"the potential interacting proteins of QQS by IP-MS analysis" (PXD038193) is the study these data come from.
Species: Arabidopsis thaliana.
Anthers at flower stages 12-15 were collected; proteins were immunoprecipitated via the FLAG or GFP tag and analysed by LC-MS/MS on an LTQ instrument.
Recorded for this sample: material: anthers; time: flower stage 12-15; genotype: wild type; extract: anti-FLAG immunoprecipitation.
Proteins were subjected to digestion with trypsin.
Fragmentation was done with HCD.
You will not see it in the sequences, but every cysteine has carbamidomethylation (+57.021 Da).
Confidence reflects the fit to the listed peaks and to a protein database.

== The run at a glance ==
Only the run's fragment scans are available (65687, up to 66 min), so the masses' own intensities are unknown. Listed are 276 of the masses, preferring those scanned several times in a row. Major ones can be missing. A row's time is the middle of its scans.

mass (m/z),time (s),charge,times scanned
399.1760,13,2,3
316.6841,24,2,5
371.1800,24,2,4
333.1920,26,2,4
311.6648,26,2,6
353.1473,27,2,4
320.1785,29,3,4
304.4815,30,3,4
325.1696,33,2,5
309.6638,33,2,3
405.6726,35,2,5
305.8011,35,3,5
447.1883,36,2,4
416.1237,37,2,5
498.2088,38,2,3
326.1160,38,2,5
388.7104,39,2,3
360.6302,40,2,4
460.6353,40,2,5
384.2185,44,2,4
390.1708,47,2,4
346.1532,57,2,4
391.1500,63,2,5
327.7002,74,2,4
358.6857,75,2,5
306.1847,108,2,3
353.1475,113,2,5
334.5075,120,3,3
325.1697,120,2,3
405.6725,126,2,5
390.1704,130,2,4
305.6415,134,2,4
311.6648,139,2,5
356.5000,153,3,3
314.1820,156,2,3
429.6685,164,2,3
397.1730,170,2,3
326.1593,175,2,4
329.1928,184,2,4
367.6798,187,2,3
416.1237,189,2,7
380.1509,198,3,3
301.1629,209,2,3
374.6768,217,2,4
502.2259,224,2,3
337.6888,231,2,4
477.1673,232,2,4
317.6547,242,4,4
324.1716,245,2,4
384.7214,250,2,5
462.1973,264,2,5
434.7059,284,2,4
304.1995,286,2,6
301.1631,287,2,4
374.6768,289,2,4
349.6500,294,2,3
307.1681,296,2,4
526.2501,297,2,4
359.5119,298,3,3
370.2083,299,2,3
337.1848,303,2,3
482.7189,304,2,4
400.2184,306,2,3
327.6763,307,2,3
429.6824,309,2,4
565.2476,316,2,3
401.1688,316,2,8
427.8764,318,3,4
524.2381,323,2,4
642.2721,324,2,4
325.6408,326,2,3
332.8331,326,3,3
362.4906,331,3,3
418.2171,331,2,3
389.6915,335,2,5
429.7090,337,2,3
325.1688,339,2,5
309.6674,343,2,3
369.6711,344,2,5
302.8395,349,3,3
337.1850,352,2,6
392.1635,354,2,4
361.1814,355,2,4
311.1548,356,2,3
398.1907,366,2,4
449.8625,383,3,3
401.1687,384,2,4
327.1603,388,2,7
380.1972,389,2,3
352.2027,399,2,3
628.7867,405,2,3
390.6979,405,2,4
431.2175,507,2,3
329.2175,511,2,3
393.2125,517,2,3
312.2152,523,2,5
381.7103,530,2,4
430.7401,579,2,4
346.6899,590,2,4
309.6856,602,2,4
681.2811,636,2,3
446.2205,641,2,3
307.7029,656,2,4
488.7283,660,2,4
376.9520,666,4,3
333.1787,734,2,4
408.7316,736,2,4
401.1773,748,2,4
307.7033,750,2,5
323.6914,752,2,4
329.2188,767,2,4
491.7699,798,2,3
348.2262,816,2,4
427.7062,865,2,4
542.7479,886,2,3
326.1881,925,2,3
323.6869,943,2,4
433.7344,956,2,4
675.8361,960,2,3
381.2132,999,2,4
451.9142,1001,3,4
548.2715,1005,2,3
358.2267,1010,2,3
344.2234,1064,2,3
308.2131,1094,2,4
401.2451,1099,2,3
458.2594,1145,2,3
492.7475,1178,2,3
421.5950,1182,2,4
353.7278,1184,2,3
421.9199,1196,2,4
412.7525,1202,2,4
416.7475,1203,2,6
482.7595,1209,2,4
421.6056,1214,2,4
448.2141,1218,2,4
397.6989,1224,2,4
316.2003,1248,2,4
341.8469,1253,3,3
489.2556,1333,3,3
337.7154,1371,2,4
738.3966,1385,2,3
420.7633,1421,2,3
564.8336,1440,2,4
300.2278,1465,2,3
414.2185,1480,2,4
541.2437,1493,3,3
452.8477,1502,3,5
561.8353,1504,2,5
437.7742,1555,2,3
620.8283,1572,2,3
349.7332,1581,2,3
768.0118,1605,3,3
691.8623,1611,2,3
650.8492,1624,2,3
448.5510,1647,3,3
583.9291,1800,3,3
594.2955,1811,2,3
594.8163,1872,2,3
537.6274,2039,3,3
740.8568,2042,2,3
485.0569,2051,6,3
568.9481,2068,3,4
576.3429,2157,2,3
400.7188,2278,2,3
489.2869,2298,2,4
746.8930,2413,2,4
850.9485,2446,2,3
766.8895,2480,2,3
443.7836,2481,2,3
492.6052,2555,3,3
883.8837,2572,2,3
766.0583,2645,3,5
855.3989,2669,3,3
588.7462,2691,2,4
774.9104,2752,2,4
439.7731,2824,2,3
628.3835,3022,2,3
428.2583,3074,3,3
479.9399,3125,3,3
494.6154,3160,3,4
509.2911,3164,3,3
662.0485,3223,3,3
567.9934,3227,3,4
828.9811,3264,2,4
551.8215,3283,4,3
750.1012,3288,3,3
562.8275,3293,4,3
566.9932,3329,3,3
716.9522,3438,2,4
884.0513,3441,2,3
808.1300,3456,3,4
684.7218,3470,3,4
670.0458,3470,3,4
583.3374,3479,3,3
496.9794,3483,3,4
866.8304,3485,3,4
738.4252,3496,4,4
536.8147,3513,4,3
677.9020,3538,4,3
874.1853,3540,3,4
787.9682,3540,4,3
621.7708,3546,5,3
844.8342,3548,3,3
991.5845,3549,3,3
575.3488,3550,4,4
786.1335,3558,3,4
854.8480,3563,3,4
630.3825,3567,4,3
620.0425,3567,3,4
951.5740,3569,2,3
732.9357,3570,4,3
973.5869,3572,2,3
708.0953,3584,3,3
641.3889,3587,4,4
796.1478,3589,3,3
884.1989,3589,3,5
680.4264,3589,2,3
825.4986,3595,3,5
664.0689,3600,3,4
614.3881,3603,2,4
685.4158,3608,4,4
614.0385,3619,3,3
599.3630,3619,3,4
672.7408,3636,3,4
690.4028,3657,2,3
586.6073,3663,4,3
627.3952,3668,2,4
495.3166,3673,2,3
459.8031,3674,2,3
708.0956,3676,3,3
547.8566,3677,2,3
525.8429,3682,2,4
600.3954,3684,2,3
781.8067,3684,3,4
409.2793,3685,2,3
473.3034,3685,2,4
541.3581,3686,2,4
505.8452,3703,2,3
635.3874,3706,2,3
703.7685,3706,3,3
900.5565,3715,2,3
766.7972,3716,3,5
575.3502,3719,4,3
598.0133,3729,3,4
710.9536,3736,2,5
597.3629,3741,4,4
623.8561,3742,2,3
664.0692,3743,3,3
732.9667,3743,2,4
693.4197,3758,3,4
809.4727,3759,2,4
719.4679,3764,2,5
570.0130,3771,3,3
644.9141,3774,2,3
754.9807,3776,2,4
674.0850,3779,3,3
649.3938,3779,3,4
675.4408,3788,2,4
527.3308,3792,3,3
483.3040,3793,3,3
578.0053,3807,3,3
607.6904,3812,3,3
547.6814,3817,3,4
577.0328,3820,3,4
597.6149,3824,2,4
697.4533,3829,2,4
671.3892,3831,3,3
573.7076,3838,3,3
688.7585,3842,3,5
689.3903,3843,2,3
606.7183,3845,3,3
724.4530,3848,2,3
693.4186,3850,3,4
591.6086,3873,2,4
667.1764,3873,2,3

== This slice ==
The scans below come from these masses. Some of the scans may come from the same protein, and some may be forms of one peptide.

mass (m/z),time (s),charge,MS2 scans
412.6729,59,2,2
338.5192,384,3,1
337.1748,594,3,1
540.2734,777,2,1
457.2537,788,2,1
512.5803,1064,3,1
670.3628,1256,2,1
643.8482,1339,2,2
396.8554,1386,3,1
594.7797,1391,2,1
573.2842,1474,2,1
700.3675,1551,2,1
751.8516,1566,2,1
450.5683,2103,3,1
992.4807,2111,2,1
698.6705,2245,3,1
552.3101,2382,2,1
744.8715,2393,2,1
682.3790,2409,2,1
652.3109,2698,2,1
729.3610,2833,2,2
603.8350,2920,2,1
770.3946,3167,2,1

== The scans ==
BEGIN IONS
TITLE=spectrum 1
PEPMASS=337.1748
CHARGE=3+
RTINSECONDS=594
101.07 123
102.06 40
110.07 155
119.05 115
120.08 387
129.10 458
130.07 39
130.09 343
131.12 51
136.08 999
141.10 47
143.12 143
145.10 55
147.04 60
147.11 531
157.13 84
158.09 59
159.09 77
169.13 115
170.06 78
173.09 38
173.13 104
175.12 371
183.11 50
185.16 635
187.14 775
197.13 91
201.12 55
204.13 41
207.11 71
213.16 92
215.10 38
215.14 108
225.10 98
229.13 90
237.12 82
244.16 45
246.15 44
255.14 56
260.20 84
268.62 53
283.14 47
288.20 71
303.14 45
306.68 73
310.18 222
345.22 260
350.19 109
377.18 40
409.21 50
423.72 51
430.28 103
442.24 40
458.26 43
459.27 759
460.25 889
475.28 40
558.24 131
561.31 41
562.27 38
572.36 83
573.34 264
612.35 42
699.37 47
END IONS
Peak annotations:
147.11	y1 +K
260.20	y2 +L
475.28	y4 +QS
612.35	y5 +H
306.68	y5(2+)
699.37	y6 +S
350.19	y6(2+)
423.72	y7(2+) +F
129.10	y1-H2O
130.09	y1-NH3
458.26	y4-NH3
283.14	a2
101.07	immonium Q
110.07	immonium H
120.08	immonium F
136.08	immonium Y
Call: YFSHQSLK
Reliability: 0.99
Source protein: Ubiquitin carboxyl-terminal hydrolase 14 (UBP14, Q8L6Y1)

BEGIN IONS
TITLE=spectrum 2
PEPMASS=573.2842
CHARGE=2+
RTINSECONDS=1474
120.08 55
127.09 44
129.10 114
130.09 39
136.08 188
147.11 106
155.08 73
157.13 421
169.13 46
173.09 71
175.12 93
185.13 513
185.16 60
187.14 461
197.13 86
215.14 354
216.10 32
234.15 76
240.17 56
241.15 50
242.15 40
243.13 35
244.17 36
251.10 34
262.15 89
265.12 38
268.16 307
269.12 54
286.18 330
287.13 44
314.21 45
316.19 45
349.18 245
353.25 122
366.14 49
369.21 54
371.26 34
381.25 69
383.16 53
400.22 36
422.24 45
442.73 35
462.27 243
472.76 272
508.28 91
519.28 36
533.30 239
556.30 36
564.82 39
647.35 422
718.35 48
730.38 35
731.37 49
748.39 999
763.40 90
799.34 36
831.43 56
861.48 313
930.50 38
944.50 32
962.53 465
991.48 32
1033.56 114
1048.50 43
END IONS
Peak annotations:
147.11	y1 +K
234.15	y2 +S
519.28	y5 +GDI
763.40	y7 +PF
991.48	y10 +GGN
1048.50	y11 +G
155.08	b2 +PG
269.12	b4 +GG
383.16	b5 +N
799.34	b9
129.10	y1-H2O
130.09	y1-NH3
366.14	b5-NH3
127.09	a2
120.08	immonium F
Call: PGGGNPFGDISK
Reliability: 0.90
Source protein: Pollen coat oleosin-glycine rich protein (A0MFE6)

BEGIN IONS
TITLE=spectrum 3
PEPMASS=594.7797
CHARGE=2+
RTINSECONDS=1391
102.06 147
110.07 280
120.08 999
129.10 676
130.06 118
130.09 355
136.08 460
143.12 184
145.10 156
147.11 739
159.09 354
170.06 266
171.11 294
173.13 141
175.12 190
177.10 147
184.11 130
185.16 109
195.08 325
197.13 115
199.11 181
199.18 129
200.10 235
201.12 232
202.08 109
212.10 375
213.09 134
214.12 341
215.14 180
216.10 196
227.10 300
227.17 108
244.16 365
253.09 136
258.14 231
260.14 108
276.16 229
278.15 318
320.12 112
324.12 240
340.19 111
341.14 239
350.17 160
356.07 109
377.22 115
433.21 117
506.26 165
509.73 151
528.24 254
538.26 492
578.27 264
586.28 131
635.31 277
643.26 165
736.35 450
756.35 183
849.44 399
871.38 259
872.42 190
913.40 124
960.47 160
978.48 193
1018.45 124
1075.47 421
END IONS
Peak annotations:
147.11	y1 +K
276.16	y2 +E
528.24	y4 +HD
643.26	y5 +D
756.35	y6 +L
871.38	y7 +D
1018.45	y8 +F
509.73	y8(2+)
1075.47	y9 +G
171.11	b2 +IG
433.21	b4 +FD
913.40	b8
129.10	y1-H2O
130.09	y1-NH3
258.14	y2-H2O
143.12	a2
320.12	internal GFD
102.06	immonium E
110.07	immonium H
120.08	immonium F
Call: IGFDLDHDEK
Reliability: 0.99
Source protein: Chaperone protein ClpC2, chloroplastic (CLPC2, Q9SXJ7)
Probably co-isolated: NPELTEEVMK (2+), giving b2 212.10, y2 278.15, b3 341.14, y4 506.26, y5 635.31, y6 736.35, y7 849.44, y8 978.48

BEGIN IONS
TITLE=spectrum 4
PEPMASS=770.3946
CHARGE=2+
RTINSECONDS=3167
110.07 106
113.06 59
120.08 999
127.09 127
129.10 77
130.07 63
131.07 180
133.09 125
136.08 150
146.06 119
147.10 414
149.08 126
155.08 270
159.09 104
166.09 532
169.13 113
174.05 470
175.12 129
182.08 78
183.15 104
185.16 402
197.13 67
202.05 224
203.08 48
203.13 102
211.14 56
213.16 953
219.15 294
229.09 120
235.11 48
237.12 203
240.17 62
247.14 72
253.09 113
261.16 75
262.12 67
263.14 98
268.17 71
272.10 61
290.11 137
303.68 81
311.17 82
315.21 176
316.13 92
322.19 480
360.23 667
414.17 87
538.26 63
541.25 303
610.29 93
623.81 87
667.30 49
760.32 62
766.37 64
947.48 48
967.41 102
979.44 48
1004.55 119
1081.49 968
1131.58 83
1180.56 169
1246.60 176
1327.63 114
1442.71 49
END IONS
Peak annotations:
1004.55	y10
203.08	b2 +MA
290.11	b3 +S
129.10	y1-H2O
272.10	b3-H2O
262.12	a3
120.08	immonium F
Call: MASFVGAMAISDLVK
Reliability: 0.55
Also possible: anything else (confidence 0.45)
Source protein: T-complex protein 1 subunit beta (CCT2, Q940P8), if the peptide is right

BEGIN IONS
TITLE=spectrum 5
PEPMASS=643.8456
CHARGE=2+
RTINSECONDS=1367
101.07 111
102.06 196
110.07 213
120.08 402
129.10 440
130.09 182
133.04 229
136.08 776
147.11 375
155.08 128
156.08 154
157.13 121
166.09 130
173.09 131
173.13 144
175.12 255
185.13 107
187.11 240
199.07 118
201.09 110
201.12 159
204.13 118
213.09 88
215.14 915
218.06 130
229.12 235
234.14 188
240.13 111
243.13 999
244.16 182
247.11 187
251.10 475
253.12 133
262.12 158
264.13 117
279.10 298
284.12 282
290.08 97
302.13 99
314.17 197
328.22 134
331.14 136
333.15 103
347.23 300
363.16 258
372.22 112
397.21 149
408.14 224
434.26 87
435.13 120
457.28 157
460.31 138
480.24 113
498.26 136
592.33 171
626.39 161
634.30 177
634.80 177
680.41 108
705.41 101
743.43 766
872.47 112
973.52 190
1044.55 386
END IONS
Peak annotations:
147.11	y1 +K
347.23	y3 +TV
460.31	y4 +I
743.43	y7 +PAD
372.22	y7(2+)
872.47	y8 +E
973.52	y9 +T
1044.55	y10 +A
243.13	b2 +IE
314.17	b3 +A
129.10	y1-H2O
130.09	y1-NH3
397.21	b4-H2O
215.14	a2
284.12	internal PAD
302.13	internal EAT
498.26	internal PADIT
102.06	immonium E
Call: IEATEPADITVK
Reliability: 0.99
Source protein: Expressed protein (At2g33845, Q8RYC3)

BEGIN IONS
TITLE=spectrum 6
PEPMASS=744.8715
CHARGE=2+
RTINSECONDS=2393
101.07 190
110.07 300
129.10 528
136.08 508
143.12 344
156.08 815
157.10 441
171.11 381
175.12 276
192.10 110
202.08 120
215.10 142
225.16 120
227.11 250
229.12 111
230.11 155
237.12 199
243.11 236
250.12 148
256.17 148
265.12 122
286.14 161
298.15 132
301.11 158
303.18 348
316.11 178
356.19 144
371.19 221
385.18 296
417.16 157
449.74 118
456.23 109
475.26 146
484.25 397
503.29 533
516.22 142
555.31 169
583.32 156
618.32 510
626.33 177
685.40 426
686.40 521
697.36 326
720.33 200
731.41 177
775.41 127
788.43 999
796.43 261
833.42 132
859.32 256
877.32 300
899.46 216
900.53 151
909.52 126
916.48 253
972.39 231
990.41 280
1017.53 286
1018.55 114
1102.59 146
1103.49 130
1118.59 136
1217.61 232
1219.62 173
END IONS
Peak annotations:
156.08	y1 +H
243.11	y2 +S
356.19	y3 +L
484.25	y4 +Q
626.33	y6 +AA
697.36	y7 +A
796.43	y8 +V
909.52	y9 +L
555.31	y11(2+) +EA
265.12	b2 +YT
237.12	a2
316.11	internal DEA
417.16	internal TDEA
101.07	immonium Q
110.07	immonium H
136.08	immonium Y
Call: YTDEALVAAAQLSH
Reliability: 0.99
Source protein: Chaperone protein ClpC2, chloroplastic (CLPC2, Q9SXJ7)

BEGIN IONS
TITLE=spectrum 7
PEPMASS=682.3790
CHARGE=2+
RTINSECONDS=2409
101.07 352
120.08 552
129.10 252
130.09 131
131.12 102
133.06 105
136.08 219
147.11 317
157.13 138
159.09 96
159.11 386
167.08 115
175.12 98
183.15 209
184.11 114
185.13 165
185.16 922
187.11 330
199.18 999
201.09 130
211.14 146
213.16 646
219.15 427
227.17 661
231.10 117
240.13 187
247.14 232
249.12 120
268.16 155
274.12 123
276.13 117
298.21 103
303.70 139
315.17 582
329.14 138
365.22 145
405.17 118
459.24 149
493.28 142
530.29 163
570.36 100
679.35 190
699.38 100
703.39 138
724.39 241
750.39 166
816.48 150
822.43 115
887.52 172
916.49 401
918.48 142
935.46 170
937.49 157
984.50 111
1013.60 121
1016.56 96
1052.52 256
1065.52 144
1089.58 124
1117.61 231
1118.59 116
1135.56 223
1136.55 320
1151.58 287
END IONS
Peak annotations:
147.11	y1 +K
724.39	y6
937.49	y8 +NV
1052.52	y9 +D
1151.58	y10 +V
213.16	b2 +LV
1118.59	b10
129.10	y1-H2O
130.09	y1-NH3
185.16	a2
329.14	internal VDN
136.08	immonium Y
Call: LVVDNVSYDLVK
Reliability: 0.90
Source protein: Iron-sulfur assembly protein IscA-like 2, mitochondrial (At5g03905, Q8LCY2)

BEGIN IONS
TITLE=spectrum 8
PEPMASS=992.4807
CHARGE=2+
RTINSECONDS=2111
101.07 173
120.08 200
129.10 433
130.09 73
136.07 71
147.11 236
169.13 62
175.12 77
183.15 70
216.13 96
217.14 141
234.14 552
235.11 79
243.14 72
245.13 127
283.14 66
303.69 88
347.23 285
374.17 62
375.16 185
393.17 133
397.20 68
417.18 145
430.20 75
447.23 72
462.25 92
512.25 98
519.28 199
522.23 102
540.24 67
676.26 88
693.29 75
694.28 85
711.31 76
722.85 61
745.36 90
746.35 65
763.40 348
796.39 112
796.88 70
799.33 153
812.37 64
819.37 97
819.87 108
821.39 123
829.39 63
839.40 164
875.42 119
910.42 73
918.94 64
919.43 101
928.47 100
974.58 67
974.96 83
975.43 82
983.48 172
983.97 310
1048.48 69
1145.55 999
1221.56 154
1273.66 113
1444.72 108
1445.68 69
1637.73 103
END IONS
Relative to scan 2, the neutral mass is about 838.39 Da heavier. The peaks in common include that scan's y1, y2, y5 and y7. Moved by the same mass: that scan's b5 to 1221.56 (b13 here), b9 to 1637.73 (b17 here).
Peak annotations:
147.11	y1 +K
234.14	y2 +S
347.23	y3 +I
462.25	y4 +D
519.28	y5 +G
763.40	y7 +PF
1145.55	y12
1273.66	y13 +K
1444.72	y15 +GN
722.85	y15(2+)
796.39	y16(2+) +F
875.42	y18(2+) +GT
918.94	y19(2+) +S
235.11	b2 +FS
393.17	b4 +GT
540.24	b5 +F
711.31	b7 +GN
839.40	b8 +K
1221.56	b13
1637.73	b17
819.37	b17(2+)
919.43	b19(2+) +IS
129.10	y1-H2O
130.09	y1-NH3
216.13	y2-H2O
375.16	b4-H2O
522.23	b5-H2O
693.29	b7-H2O
694.28	b7-NH3
821.39	b8-H2O
910.42	b19-H2O(2+)
512.25	a5
983.48	precursor-H2O(2+)
983.97	precursor-NH3(2+)
243.14	internal NK
417.18	internal PFGD
120.08	immonium F
819.87	b17(2+) M+1
Call: FSGTFGNKPGGGNPFGDISK
Reliability: 0.99
Source protein: Pollen coat oleosin-glycine rich protein (A0MFE6)

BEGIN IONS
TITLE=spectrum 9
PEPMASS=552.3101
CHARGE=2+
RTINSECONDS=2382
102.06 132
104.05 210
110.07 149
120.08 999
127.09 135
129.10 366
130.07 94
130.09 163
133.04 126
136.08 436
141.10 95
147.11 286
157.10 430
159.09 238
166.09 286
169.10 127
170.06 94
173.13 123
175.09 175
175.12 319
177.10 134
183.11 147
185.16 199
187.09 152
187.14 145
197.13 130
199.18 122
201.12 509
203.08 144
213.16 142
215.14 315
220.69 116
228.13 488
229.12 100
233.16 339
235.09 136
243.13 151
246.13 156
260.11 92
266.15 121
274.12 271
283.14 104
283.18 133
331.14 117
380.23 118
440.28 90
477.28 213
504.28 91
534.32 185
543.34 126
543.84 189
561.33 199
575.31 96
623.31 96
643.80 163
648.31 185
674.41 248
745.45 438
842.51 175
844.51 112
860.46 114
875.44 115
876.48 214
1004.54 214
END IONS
Peak annotations:
147.11	y1 +K
561.33	y5
674.41	y6 +I
745.45	y7 +A
876.48	y8 +M
1004.54	y10 +GA
157.10	b2 +VG
228.13	b3 +A
130.09	y1-NH3
129.10	a2
260.11	internal GAM
274.12	internal AMA
331.14	internal GAMA
104.05	immonium M
Call: VGAMAISDLVK
Reliability: 0.99
Source protein: T-complex protein 1 subunit beta (CCT2, Q940P8)

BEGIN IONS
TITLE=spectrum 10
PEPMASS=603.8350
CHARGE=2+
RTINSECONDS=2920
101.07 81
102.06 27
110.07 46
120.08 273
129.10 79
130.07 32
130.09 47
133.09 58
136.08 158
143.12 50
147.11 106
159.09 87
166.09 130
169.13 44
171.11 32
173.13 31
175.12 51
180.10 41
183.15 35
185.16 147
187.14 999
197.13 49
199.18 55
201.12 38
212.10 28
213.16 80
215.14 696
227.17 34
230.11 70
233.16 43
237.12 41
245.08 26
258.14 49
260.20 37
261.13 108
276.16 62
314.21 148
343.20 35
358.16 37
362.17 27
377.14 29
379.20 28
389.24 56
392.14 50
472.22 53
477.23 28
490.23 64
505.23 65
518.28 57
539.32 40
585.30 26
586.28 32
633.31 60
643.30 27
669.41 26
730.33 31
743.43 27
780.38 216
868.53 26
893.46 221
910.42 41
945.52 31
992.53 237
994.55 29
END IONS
Peak annotations:
147.11	y1 +K
276.16	y2 +E
389.24	y3 +I
518.28	y4 +E
633.31	y5 +D
780.38	y6 +F
893.46	y7 +L
992.53	y8 +V
215.14	b2 +TL
314.21	b3 +V
129.10	y1-H2O
130.09	y1-NH3
258.14	y2-H2O
197.13	b2-H2O
187.14	a2
185.16	internal LV-CO
213.16	internal LV
245.08	internal DE
358.16	internal DEI
392.14	internal FDE
505.23	internal LFDE
102.06	immonium E
120.08	immonium F
Call: TLVLFDEIEK
Reliability: 0.99
Source protein: Chaperone protein ClpC2, chloroplastic (CLPC2, Q9SXJ7)

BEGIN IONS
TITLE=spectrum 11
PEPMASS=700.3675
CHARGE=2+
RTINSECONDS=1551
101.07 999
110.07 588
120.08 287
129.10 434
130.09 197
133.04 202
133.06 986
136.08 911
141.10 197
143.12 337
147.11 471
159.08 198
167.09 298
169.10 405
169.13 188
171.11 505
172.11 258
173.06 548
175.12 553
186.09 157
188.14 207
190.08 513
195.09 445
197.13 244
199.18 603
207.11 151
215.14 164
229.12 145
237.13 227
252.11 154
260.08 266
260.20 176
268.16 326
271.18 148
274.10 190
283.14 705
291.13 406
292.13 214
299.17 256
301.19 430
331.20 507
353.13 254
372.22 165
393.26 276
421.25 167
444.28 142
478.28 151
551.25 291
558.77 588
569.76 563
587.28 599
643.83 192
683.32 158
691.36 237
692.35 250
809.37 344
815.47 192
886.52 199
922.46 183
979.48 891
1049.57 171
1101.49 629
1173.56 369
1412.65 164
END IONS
Peak annotations:
175.12	y1 +R
809.37	y6
922.46	y7 +I
979.48	y8 +G
558.77	y9(2+) +H
1173.56	y10 +G
587.28	y10(2+)
643.83	y11(2+) +I
421.25	b4
478.28	b5 +G
199.18	a2
393.26	a4
691.36	precursor-H2O(2+)
252.11	internal GHG
110.07	immonium H
120.08	immonium F
133.04	immonium C(cam)
Call: IIGHGINCFVNR
Reliability: 0.99
Source protein: T-complex protein 1 subunit beta (CCT2, Q940P8)

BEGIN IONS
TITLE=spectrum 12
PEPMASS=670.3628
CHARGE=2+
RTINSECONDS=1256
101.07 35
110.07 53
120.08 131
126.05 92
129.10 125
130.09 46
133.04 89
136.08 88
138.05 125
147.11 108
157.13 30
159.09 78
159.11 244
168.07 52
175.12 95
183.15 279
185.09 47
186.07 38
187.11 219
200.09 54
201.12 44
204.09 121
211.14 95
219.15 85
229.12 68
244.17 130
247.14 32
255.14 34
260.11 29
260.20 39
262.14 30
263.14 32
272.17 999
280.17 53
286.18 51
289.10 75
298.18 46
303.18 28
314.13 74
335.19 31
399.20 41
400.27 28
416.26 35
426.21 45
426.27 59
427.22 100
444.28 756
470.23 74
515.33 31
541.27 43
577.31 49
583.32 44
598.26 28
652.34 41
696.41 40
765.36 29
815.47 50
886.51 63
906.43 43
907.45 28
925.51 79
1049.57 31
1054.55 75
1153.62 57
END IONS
Peak annotations:
147.11	y1 +K
262.14	y2 +D
399.20	y3 +H
470.23	y4 +A
583.32	y5 +I
696.41	y6 +L
925.51	y8 +TQ
1054.55	y9 +E
1153.62	y10 +V
577.31	y10(2+)
187.11	b2 +SV
286.18	b3 +V
129.10	y1-H2O
130.09	y1-NH3
159.11	a2
426.27	internal QLIA
101.07	immonium Q
110.07	immonium H
Call: SVVETQLIAHDK
Reliability: 0.99
Source protein: Protein TRANSPARENT TESTA GLABRA 1 (TTG1, Q9XGN1)
Probably co-isolated: AGCYASNVVIQR (2+), giving y1 175.12, b3 289.10, y2 303.18, y3 416.26, y4 515.33, y7 815.47, y8 886.51, y9 1049.57

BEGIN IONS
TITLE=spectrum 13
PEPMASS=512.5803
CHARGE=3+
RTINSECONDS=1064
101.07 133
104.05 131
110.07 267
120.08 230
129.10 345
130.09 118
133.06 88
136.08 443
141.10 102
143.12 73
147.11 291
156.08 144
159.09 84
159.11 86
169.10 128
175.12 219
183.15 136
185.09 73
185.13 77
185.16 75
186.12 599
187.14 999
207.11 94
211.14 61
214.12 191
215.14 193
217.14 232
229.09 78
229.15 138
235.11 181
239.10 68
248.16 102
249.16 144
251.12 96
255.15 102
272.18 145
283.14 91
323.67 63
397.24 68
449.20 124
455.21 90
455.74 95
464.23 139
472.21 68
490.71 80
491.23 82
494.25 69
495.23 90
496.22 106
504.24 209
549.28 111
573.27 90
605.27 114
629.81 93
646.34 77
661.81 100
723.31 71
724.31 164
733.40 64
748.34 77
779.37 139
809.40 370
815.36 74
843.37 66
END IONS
Peak annotations:
175.12	y1 +R
496.22	y4 +SSM(ox)
843.37	y7 +AEF
490.71	y8(2+) +H
605.27	y11(2+) +AAS
661.81	y12(2+) +I
214.12	b2 +NV
779.37	y7-CH4SO
573.27	y11-CH4SO(2+)
629.81	y12-CH4SO(2+)
186.12	a2
104.05	immonium M
110.07	immonium H
120.08	immonium F
Call: NVIAASHAEFSSM(ox)R
Reliability: 0.90
Source protein: Ubiquitin carboxyl-terminal hydrolase 14 (UBP14, Q8L6Y1)

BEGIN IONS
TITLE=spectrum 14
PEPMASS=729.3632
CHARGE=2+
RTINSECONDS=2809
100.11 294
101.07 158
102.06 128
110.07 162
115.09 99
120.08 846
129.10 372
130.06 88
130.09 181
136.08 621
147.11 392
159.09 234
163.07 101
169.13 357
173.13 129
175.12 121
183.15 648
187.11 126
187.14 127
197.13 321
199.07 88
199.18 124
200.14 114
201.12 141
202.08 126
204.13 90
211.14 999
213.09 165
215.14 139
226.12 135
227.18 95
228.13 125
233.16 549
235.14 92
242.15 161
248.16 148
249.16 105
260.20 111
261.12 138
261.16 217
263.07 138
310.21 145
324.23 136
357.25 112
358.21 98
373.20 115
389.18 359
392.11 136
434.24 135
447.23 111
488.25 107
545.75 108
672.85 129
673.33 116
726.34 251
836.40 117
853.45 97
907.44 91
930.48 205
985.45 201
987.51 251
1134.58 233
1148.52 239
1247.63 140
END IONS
Peak annotations:
147.11	y1 +K
204.13	y2 +G
261.16	y3 +G
447.23	y4 +W
985.45	y10
1148.52	y11 +Y
211.14	b2 +LP
310.21	b3 +V
129.10	y1-H2O
130.09	y1-NH3
187.11	y2-NH3
183.15	a2
120.08	immonium F
136.08	immonium Y
159.09	immonium W
Call: LPVYGGYGGFWGGK
Reliability: 0.99
Source protein: Pollen coat oleosin-glycine rich protein (A0MFE6)

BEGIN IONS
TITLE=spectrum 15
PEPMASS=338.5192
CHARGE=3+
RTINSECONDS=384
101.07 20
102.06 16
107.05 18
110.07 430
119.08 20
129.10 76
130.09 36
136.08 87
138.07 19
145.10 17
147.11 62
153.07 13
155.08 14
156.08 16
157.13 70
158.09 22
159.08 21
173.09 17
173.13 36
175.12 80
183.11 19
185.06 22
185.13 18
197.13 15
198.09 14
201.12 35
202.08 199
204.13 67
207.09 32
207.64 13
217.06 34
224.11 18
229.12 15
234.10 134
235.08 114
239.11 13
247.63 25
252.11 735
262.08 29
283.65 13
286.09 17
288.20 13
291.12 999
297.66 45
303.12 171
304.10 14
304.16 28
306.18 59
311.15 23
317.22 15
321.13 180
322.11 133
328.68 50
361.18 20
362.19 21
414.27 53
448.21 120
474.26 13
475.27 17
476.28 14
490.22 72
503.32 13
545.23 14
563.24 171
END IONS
Peak annotations: none
Call: no reliable match

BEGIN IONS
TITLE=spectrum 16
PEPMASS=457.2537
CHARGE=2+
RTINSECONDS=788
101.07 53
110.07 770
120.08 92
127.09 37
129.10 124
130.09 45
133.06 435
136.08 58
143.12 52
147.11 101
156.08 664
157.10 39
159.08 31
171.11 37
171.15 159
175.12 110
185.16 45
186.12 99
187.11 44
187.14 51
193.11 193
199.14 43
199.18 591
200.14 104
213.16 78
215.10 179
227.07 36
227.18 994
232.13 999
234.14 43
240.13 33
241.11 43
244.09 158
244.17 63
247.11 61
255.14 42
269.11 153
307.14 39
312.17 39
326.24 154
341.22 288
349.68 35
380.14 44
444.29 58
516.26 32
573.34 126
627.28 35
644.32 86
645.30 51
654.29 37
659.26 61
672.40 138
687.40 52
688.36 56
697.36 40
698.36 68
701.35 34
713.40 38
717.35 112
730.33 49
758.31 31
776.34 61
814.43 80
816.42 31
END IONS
Peak annotations:
147.11	y1 +K
244.17	y2 +P
341.22	y3 +P
644.32	y6 +STD
814.43	y8 +GI
157.10	b2 +VG
130.09	y1-NH3
129.10	a2
Call: VGISTDPPK
Reliability: 0.90
Source protein: Ubiquitin carboxyl-terminal hydrolase 14 (UBP14, Q8L6Y1)

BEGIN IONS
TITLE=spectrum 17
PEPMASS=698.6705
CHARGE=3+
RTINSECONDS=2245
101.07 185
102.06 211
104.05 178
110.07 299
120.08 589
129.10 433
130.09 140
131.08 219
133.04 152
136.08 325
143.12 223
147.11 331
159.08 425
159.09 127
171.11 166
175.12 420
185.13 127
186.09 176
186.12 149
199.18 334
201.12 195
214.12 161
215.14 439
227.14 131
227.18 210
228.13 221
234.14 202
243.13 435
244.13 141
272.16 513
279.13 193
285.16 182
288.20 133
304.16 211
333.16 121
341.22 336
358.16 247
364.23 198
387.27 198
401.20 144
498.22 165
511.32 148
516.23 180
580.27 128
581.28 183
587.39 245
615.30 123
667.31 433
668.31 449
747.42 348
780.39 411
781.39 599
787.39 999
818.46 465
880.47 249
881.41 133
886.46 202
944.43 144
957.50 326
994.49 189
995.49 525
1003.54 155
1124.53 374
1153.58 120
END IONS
Peak annotations:
175.12	y1 +R
288.20	y2 +L
387.27	y3 +V
587.39	y5 +SI
747.42	y6 +C
818.46	y7 +A
1003.54	y9 +GQ
227.18	b2 +LI
364.23	b3 +H
944.43	b8
199.18	a2
101.07	immonium Q
102.06	immonium E
104.05	immonium M
110.07	immonium H
120.08	immonium F
133.04	immonium C(cam)
Call: LIHFSGCEM(ox)GQACSIVLR
Reliability: 0.99
Source protein: T-complex protein 1 subunit beta (CCT2, Q940P8)
Probably co-isolated: SALEDVISSCVSK (2+), giving y1 147.11, b2 159.08, y2 234.14, b3 272.16, b4 401.20, b5 516.23, y5 580.27, b6 615.30, y6 667.31, y7 780.39, y9 994.49

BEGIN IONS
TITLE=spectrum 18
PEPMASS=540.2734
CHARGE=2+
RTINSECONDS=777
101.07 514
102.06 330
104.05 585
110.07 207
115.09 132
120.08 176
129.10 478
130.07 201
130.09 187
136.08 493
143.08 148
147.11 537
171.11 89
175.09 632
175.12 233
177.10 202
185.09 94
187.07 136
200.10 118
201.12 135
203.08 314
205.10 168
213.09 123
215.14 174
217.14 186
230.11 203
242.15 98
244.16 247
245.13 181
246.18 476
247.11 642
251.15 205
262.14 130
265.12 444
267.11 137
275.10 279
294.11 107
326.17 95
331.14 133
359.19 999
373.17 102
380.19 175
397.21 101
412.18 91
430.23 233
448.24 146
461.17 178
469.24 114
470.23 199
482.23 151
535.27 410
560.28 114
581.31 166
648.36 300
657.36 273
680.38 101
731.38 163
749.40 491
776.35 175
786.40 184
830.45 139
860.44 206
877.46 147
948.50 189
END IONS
Peak annotations:
147.11	y1 +K
246.18	y2 +V
448.24	y4 +SD
535.27	y5 +S
648.36	y6 +L
749.40	y7 +T
877.46	y8 +Q
948.50	y9 +A
203.08	b2 +MA
331.14	b3 +Q
129.10	y1-H2O
130.09	y1-NH3
430.23	y4-H2O
860.44	y8-NH3
175.09	a2
101.07	immonium Q
104.05	immonium M
Call: MAQTLSSDVK
Reliability: 0.99
Source protein: UDP-glycosyltransferase 84A3 (UGT84A3, O23401)

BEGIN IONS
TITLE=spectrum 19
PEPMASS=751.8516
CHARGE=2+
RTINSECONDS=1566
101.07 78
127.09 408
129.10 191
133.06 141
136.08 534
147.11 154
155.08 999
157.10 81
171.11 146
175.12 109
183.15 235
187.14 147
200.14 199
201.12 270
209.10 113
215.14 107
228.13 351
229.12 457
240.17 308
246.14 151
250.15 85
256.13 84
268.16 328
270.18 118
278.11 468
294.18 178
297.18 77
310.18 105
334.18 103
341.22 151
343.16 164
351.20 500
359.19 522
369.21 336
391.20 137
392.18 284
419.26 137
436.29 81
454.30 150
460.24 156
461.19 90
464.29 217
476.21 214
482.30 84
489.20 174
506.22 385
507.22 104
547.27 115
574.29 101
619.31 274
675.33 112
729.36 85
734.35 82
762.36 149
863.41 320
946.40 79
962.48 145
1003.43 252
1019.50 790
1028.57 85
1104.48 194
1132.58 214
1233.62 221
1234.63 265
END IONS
Peak annotations:
147.11	y1 +K
310.18	y2 +Y
729.36	y6
946.40	y8 +GC
1003.43	y9 +G
1104.48	y10 +T
171.11	b2 +LG
270.18	b3 +V
129.10	y1-H2O
101.07	immonium Q
136.08	immonium Y
Call: LGVETGGCSGFQYK
Reliability: 0.90
Source protein: Iron-sulfur assembly protein IscA-like 2, mitochondrial (At5g03905, Q8LCY2)
Probably co-isolated: GPITIGVTSGASTPDK (2+), giving b2 155.08, b3 268.16, y3 359.19, b4 369.21, y4 460.24, y5 547.27, y7 675.33, y8 762.36, y9 863.41, y10 962.48, y11 1019.50, y12 1132.58, y13 1233.62

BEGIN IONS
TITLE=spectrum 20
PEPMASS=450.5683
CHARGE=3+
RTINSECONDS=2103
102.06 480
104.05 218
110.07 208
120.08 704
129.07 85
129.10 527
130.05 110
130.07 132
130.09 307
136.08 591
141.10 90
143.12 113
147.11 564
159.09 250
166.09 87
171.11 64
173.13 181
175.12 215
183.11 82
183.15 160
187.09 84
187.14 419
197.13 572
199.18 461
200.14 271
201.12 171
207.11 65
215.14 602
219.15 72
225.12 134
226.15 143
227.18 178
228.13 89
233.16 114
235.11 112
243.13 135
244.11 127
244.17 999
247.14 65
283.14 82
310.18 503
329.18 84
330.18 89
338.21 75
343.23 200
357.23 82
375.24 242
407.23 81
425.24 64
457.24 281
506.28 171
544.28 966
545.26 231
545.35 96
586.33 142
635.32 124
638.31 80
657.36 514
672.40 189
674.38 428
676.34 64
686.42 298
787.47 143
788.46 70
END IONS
Peak annotations:
147.11	y1 +K
244.17	y2 +P
343.23	y3 +V
586.33	y5 +GW
375.24	b3 +KFV
506.28	b4 +M
635.32	b5 +E
129.10	y1-H2O
130.09	y1-NH3
226.15	y2-H2O
357.23	b3-H2O
102.06	immonium E
104.05	immonium M
120.08	immonium F
159.09	immonium W
Call: KFVMEEGWVPK
Reliability: 0.99
Source protein: Ubiquitin carboxyl-terminal hydrolase 14 (UBP14, Q8L6Y1)

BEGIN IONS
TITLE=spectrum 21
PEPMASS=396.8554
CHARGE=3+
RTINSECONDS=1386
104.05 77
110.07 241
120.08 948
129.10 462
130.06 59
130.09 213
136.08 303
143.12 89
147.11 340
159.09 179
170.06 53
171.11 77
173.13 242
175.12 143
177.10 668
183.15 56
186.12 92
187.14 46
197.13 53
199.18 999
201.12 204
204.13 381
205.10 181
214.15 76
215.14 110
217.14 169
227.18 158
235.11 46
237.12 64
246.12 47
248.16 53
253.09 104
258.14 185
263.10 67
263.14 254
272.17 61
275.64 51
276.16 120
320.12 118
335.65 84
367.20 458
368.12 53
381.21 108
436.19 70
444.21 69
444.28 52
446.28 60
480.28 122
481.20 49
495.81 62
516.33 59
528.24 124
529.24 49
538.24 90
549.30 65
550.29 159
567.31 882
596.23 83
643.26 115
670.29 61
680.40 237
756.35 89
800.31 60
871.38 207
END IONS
The same neutral mass as scan 3, in a different charge state and at about the same time. Shared peaks include scan 3's b2, y1, y2, y4, y5, y6 and y7.
Peak annotations:
147.11	y1 +K
276.16	y2 +E
528.24	y4 +HD
643.26	y5 +D
756.35	y6 +L
871.38	y7 +D
436.19	y7(2+)
538.24	y9(2+) +GF
171.11	b2 +IG
129.10	y1-H2O
130.09	y1-NH3
258.14	y2-H2O
529.24	y9-H2O(2+)
143.12	a2
320.12	internal GFD
368.12	internal DHD
481.20	internal DLDH
110.07	immonium H
120.08	immonium F
Call: IGFDLDHDEK
Reliability: 0.99
Source protein: Chaperone protein ClpC2, chloroplastic (CLPC2, Q9SXJ7)

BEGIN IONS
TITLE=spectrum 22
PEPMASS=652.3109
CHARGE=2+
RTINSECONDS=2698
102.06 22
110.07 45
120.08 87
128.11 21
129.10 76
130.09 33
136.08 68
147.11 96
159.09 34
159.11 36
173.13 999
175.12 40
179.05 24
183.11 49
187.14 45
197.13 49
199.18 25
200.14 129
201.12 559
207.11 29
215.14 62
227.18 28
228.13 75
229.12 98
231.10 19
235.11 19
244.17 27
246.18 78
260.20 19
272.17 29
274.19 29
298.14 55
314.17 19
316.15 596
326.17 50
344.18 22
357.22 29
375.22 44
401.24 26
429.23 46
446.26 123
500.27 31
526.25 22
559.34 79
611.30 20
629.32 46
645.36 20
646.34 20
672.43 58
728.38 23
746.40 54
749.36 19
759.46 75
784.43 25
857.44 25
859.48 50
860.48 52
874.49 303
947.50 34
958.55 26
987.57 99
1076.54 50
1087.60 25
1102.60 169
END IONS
Peak annotations: none
Call: no confident match
Some peaks fit a peptide that may have been co-isolated: SLDLDSIIAEVK (2+), giving y1 147.11, b2 201.12, y2 246.18, b3 316.15, y3 375.22, b4 429.23, y4 446.26, y5 559.34, y6 672.43, y7 759.46, y8 874.49, y9 987.57, y10 1102.60

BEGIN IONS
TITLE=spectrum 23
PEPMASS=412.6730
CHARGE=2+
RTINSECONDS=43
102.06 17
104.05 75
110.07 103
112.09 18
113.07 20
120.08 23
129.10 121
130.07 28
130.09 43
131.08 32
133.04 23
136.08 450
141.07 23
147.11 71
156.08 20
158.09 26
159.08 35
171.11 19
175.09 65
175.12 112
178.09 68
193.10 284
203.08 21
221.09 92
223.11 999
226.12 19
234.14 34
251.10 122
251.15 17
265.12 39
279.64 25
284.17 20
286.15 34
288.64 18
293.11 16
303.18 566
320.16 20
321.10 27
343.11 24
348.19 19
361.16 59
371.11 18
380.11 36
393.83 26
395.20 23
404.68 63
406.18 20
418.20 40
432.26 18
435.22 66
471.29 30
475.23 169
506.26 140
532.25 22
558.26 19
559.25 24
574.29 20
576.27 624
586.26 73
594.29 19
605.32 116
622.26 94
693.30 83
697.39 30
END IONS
Peak annotations:
175.12	y1 +R
406.18	y3 +CA
622.26	y5 +SE
693.30	y6 +A
203.08	b2 +MA
158.09	y1-NH3
175.09	a2
102.06	immonium E
104.05	immonium M
112.09	immonium R-NH3
133.04	immonium C(cam)
Call: MASECAR
Reliability: 0.90
Source protein: T-complex protein 1 subunit beta (CCT2, Q940P8)

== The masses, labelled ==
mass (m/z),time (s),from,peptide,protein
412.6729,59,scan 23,MASECAR,CCT2
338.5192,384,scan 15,unknown,-
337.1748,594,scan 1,YFSHQSLK,UBP14
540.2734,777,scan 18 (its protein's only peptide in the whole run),MAQTLSSDVK,UGT84A3 (rests on one peptide)
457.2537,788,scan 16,VGISTDPPK,UBP14
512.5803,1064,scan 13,NVIAASHAEFSSM(ox)R,UBP14
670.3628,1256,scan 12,SVVETQLIAHDK,TTG1
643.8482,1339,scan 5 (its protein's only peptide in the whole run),IEATEPADITVK,Expressed protein (Q8RYC3) (rests on one peptide)
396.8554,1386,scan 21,IGFDLDHDEK,CLPC2
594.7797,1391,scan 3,IGFDLDHDEK,CLPC2
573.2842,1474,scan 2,PGGGNPFGDISK,Pollen coat oleosin-glycine rich protein (A0MFE6)
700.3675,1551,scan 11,IIGHGINCFVNR,CCT2
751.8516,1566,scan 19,LGVETGGCSGFQYK,At5g03905
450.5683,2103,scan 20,KFVMEEGWVPK,UBP14
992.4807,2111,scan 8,FSGTFGNKPGGGNPFGDISK,Pollen coat oleosin-glycine rich protein (A0MFE6)
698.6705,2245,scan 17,LIHFSGCEM(ox)GQACSIVLR,CCT2
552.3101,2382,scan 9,VGAMAISDLVK,CCT2
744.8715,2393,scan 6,YTDEALVAAAQLSH,CLPC2
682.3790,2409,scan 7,LVVDNVSYDLVK,At5g03905
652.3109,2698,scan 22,unknown,-
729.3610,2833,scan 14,LPVYGGYGGFWGGK,Pollen coat oleosin-glycine rich protein (A0MFE6)
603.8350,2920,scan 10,TLVLFDEIEK,CLPC2
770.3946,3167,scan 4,MASFVGAMAISDLVK (uncertain),"CCT2, if the peptide is right"

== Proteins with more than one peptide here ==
- Scans 1, 13, 16 and 20: 4 peptides of Ubiquitin carboxyl-terminal hydrolase 14 (UBP14, Q8L6Y1). These scans cover residues 336-343, 399-412, 559-569 and 777-785 of its 797 residues.
- Scans 2, 8 and 14: 3 peptides of Pollen coat oleosin-glycine rich protein (A0MFE6). These scans cover residues 103-116 and 118-137 of its 229 residues.
- Scans 3, 6, 10 and 21: 3 peptides of Chaperone protein ClpC2, chloroplastic (CLPC2, Q9SXJ7). These scans cover residues 481-494, 733-742 and 793-802 of its 952 residues.
- Scans 7 and 19: 2 peptides of Iron-sulfur assembly protein IscA-like 2, mitochondrial (At5g03905, Q8LCY2). These scans cover residues 76-89 and 110-121 of its 158 residues.
- Scans 9, 11, 17 and 23: 4 peptides of T-complex protein 1 subunit beta (CCT2, Q940P8). These scans cover residues 25-35, 127-133, 277-288 and 354-371 of its 527 residues. Scan 4 may belong here too.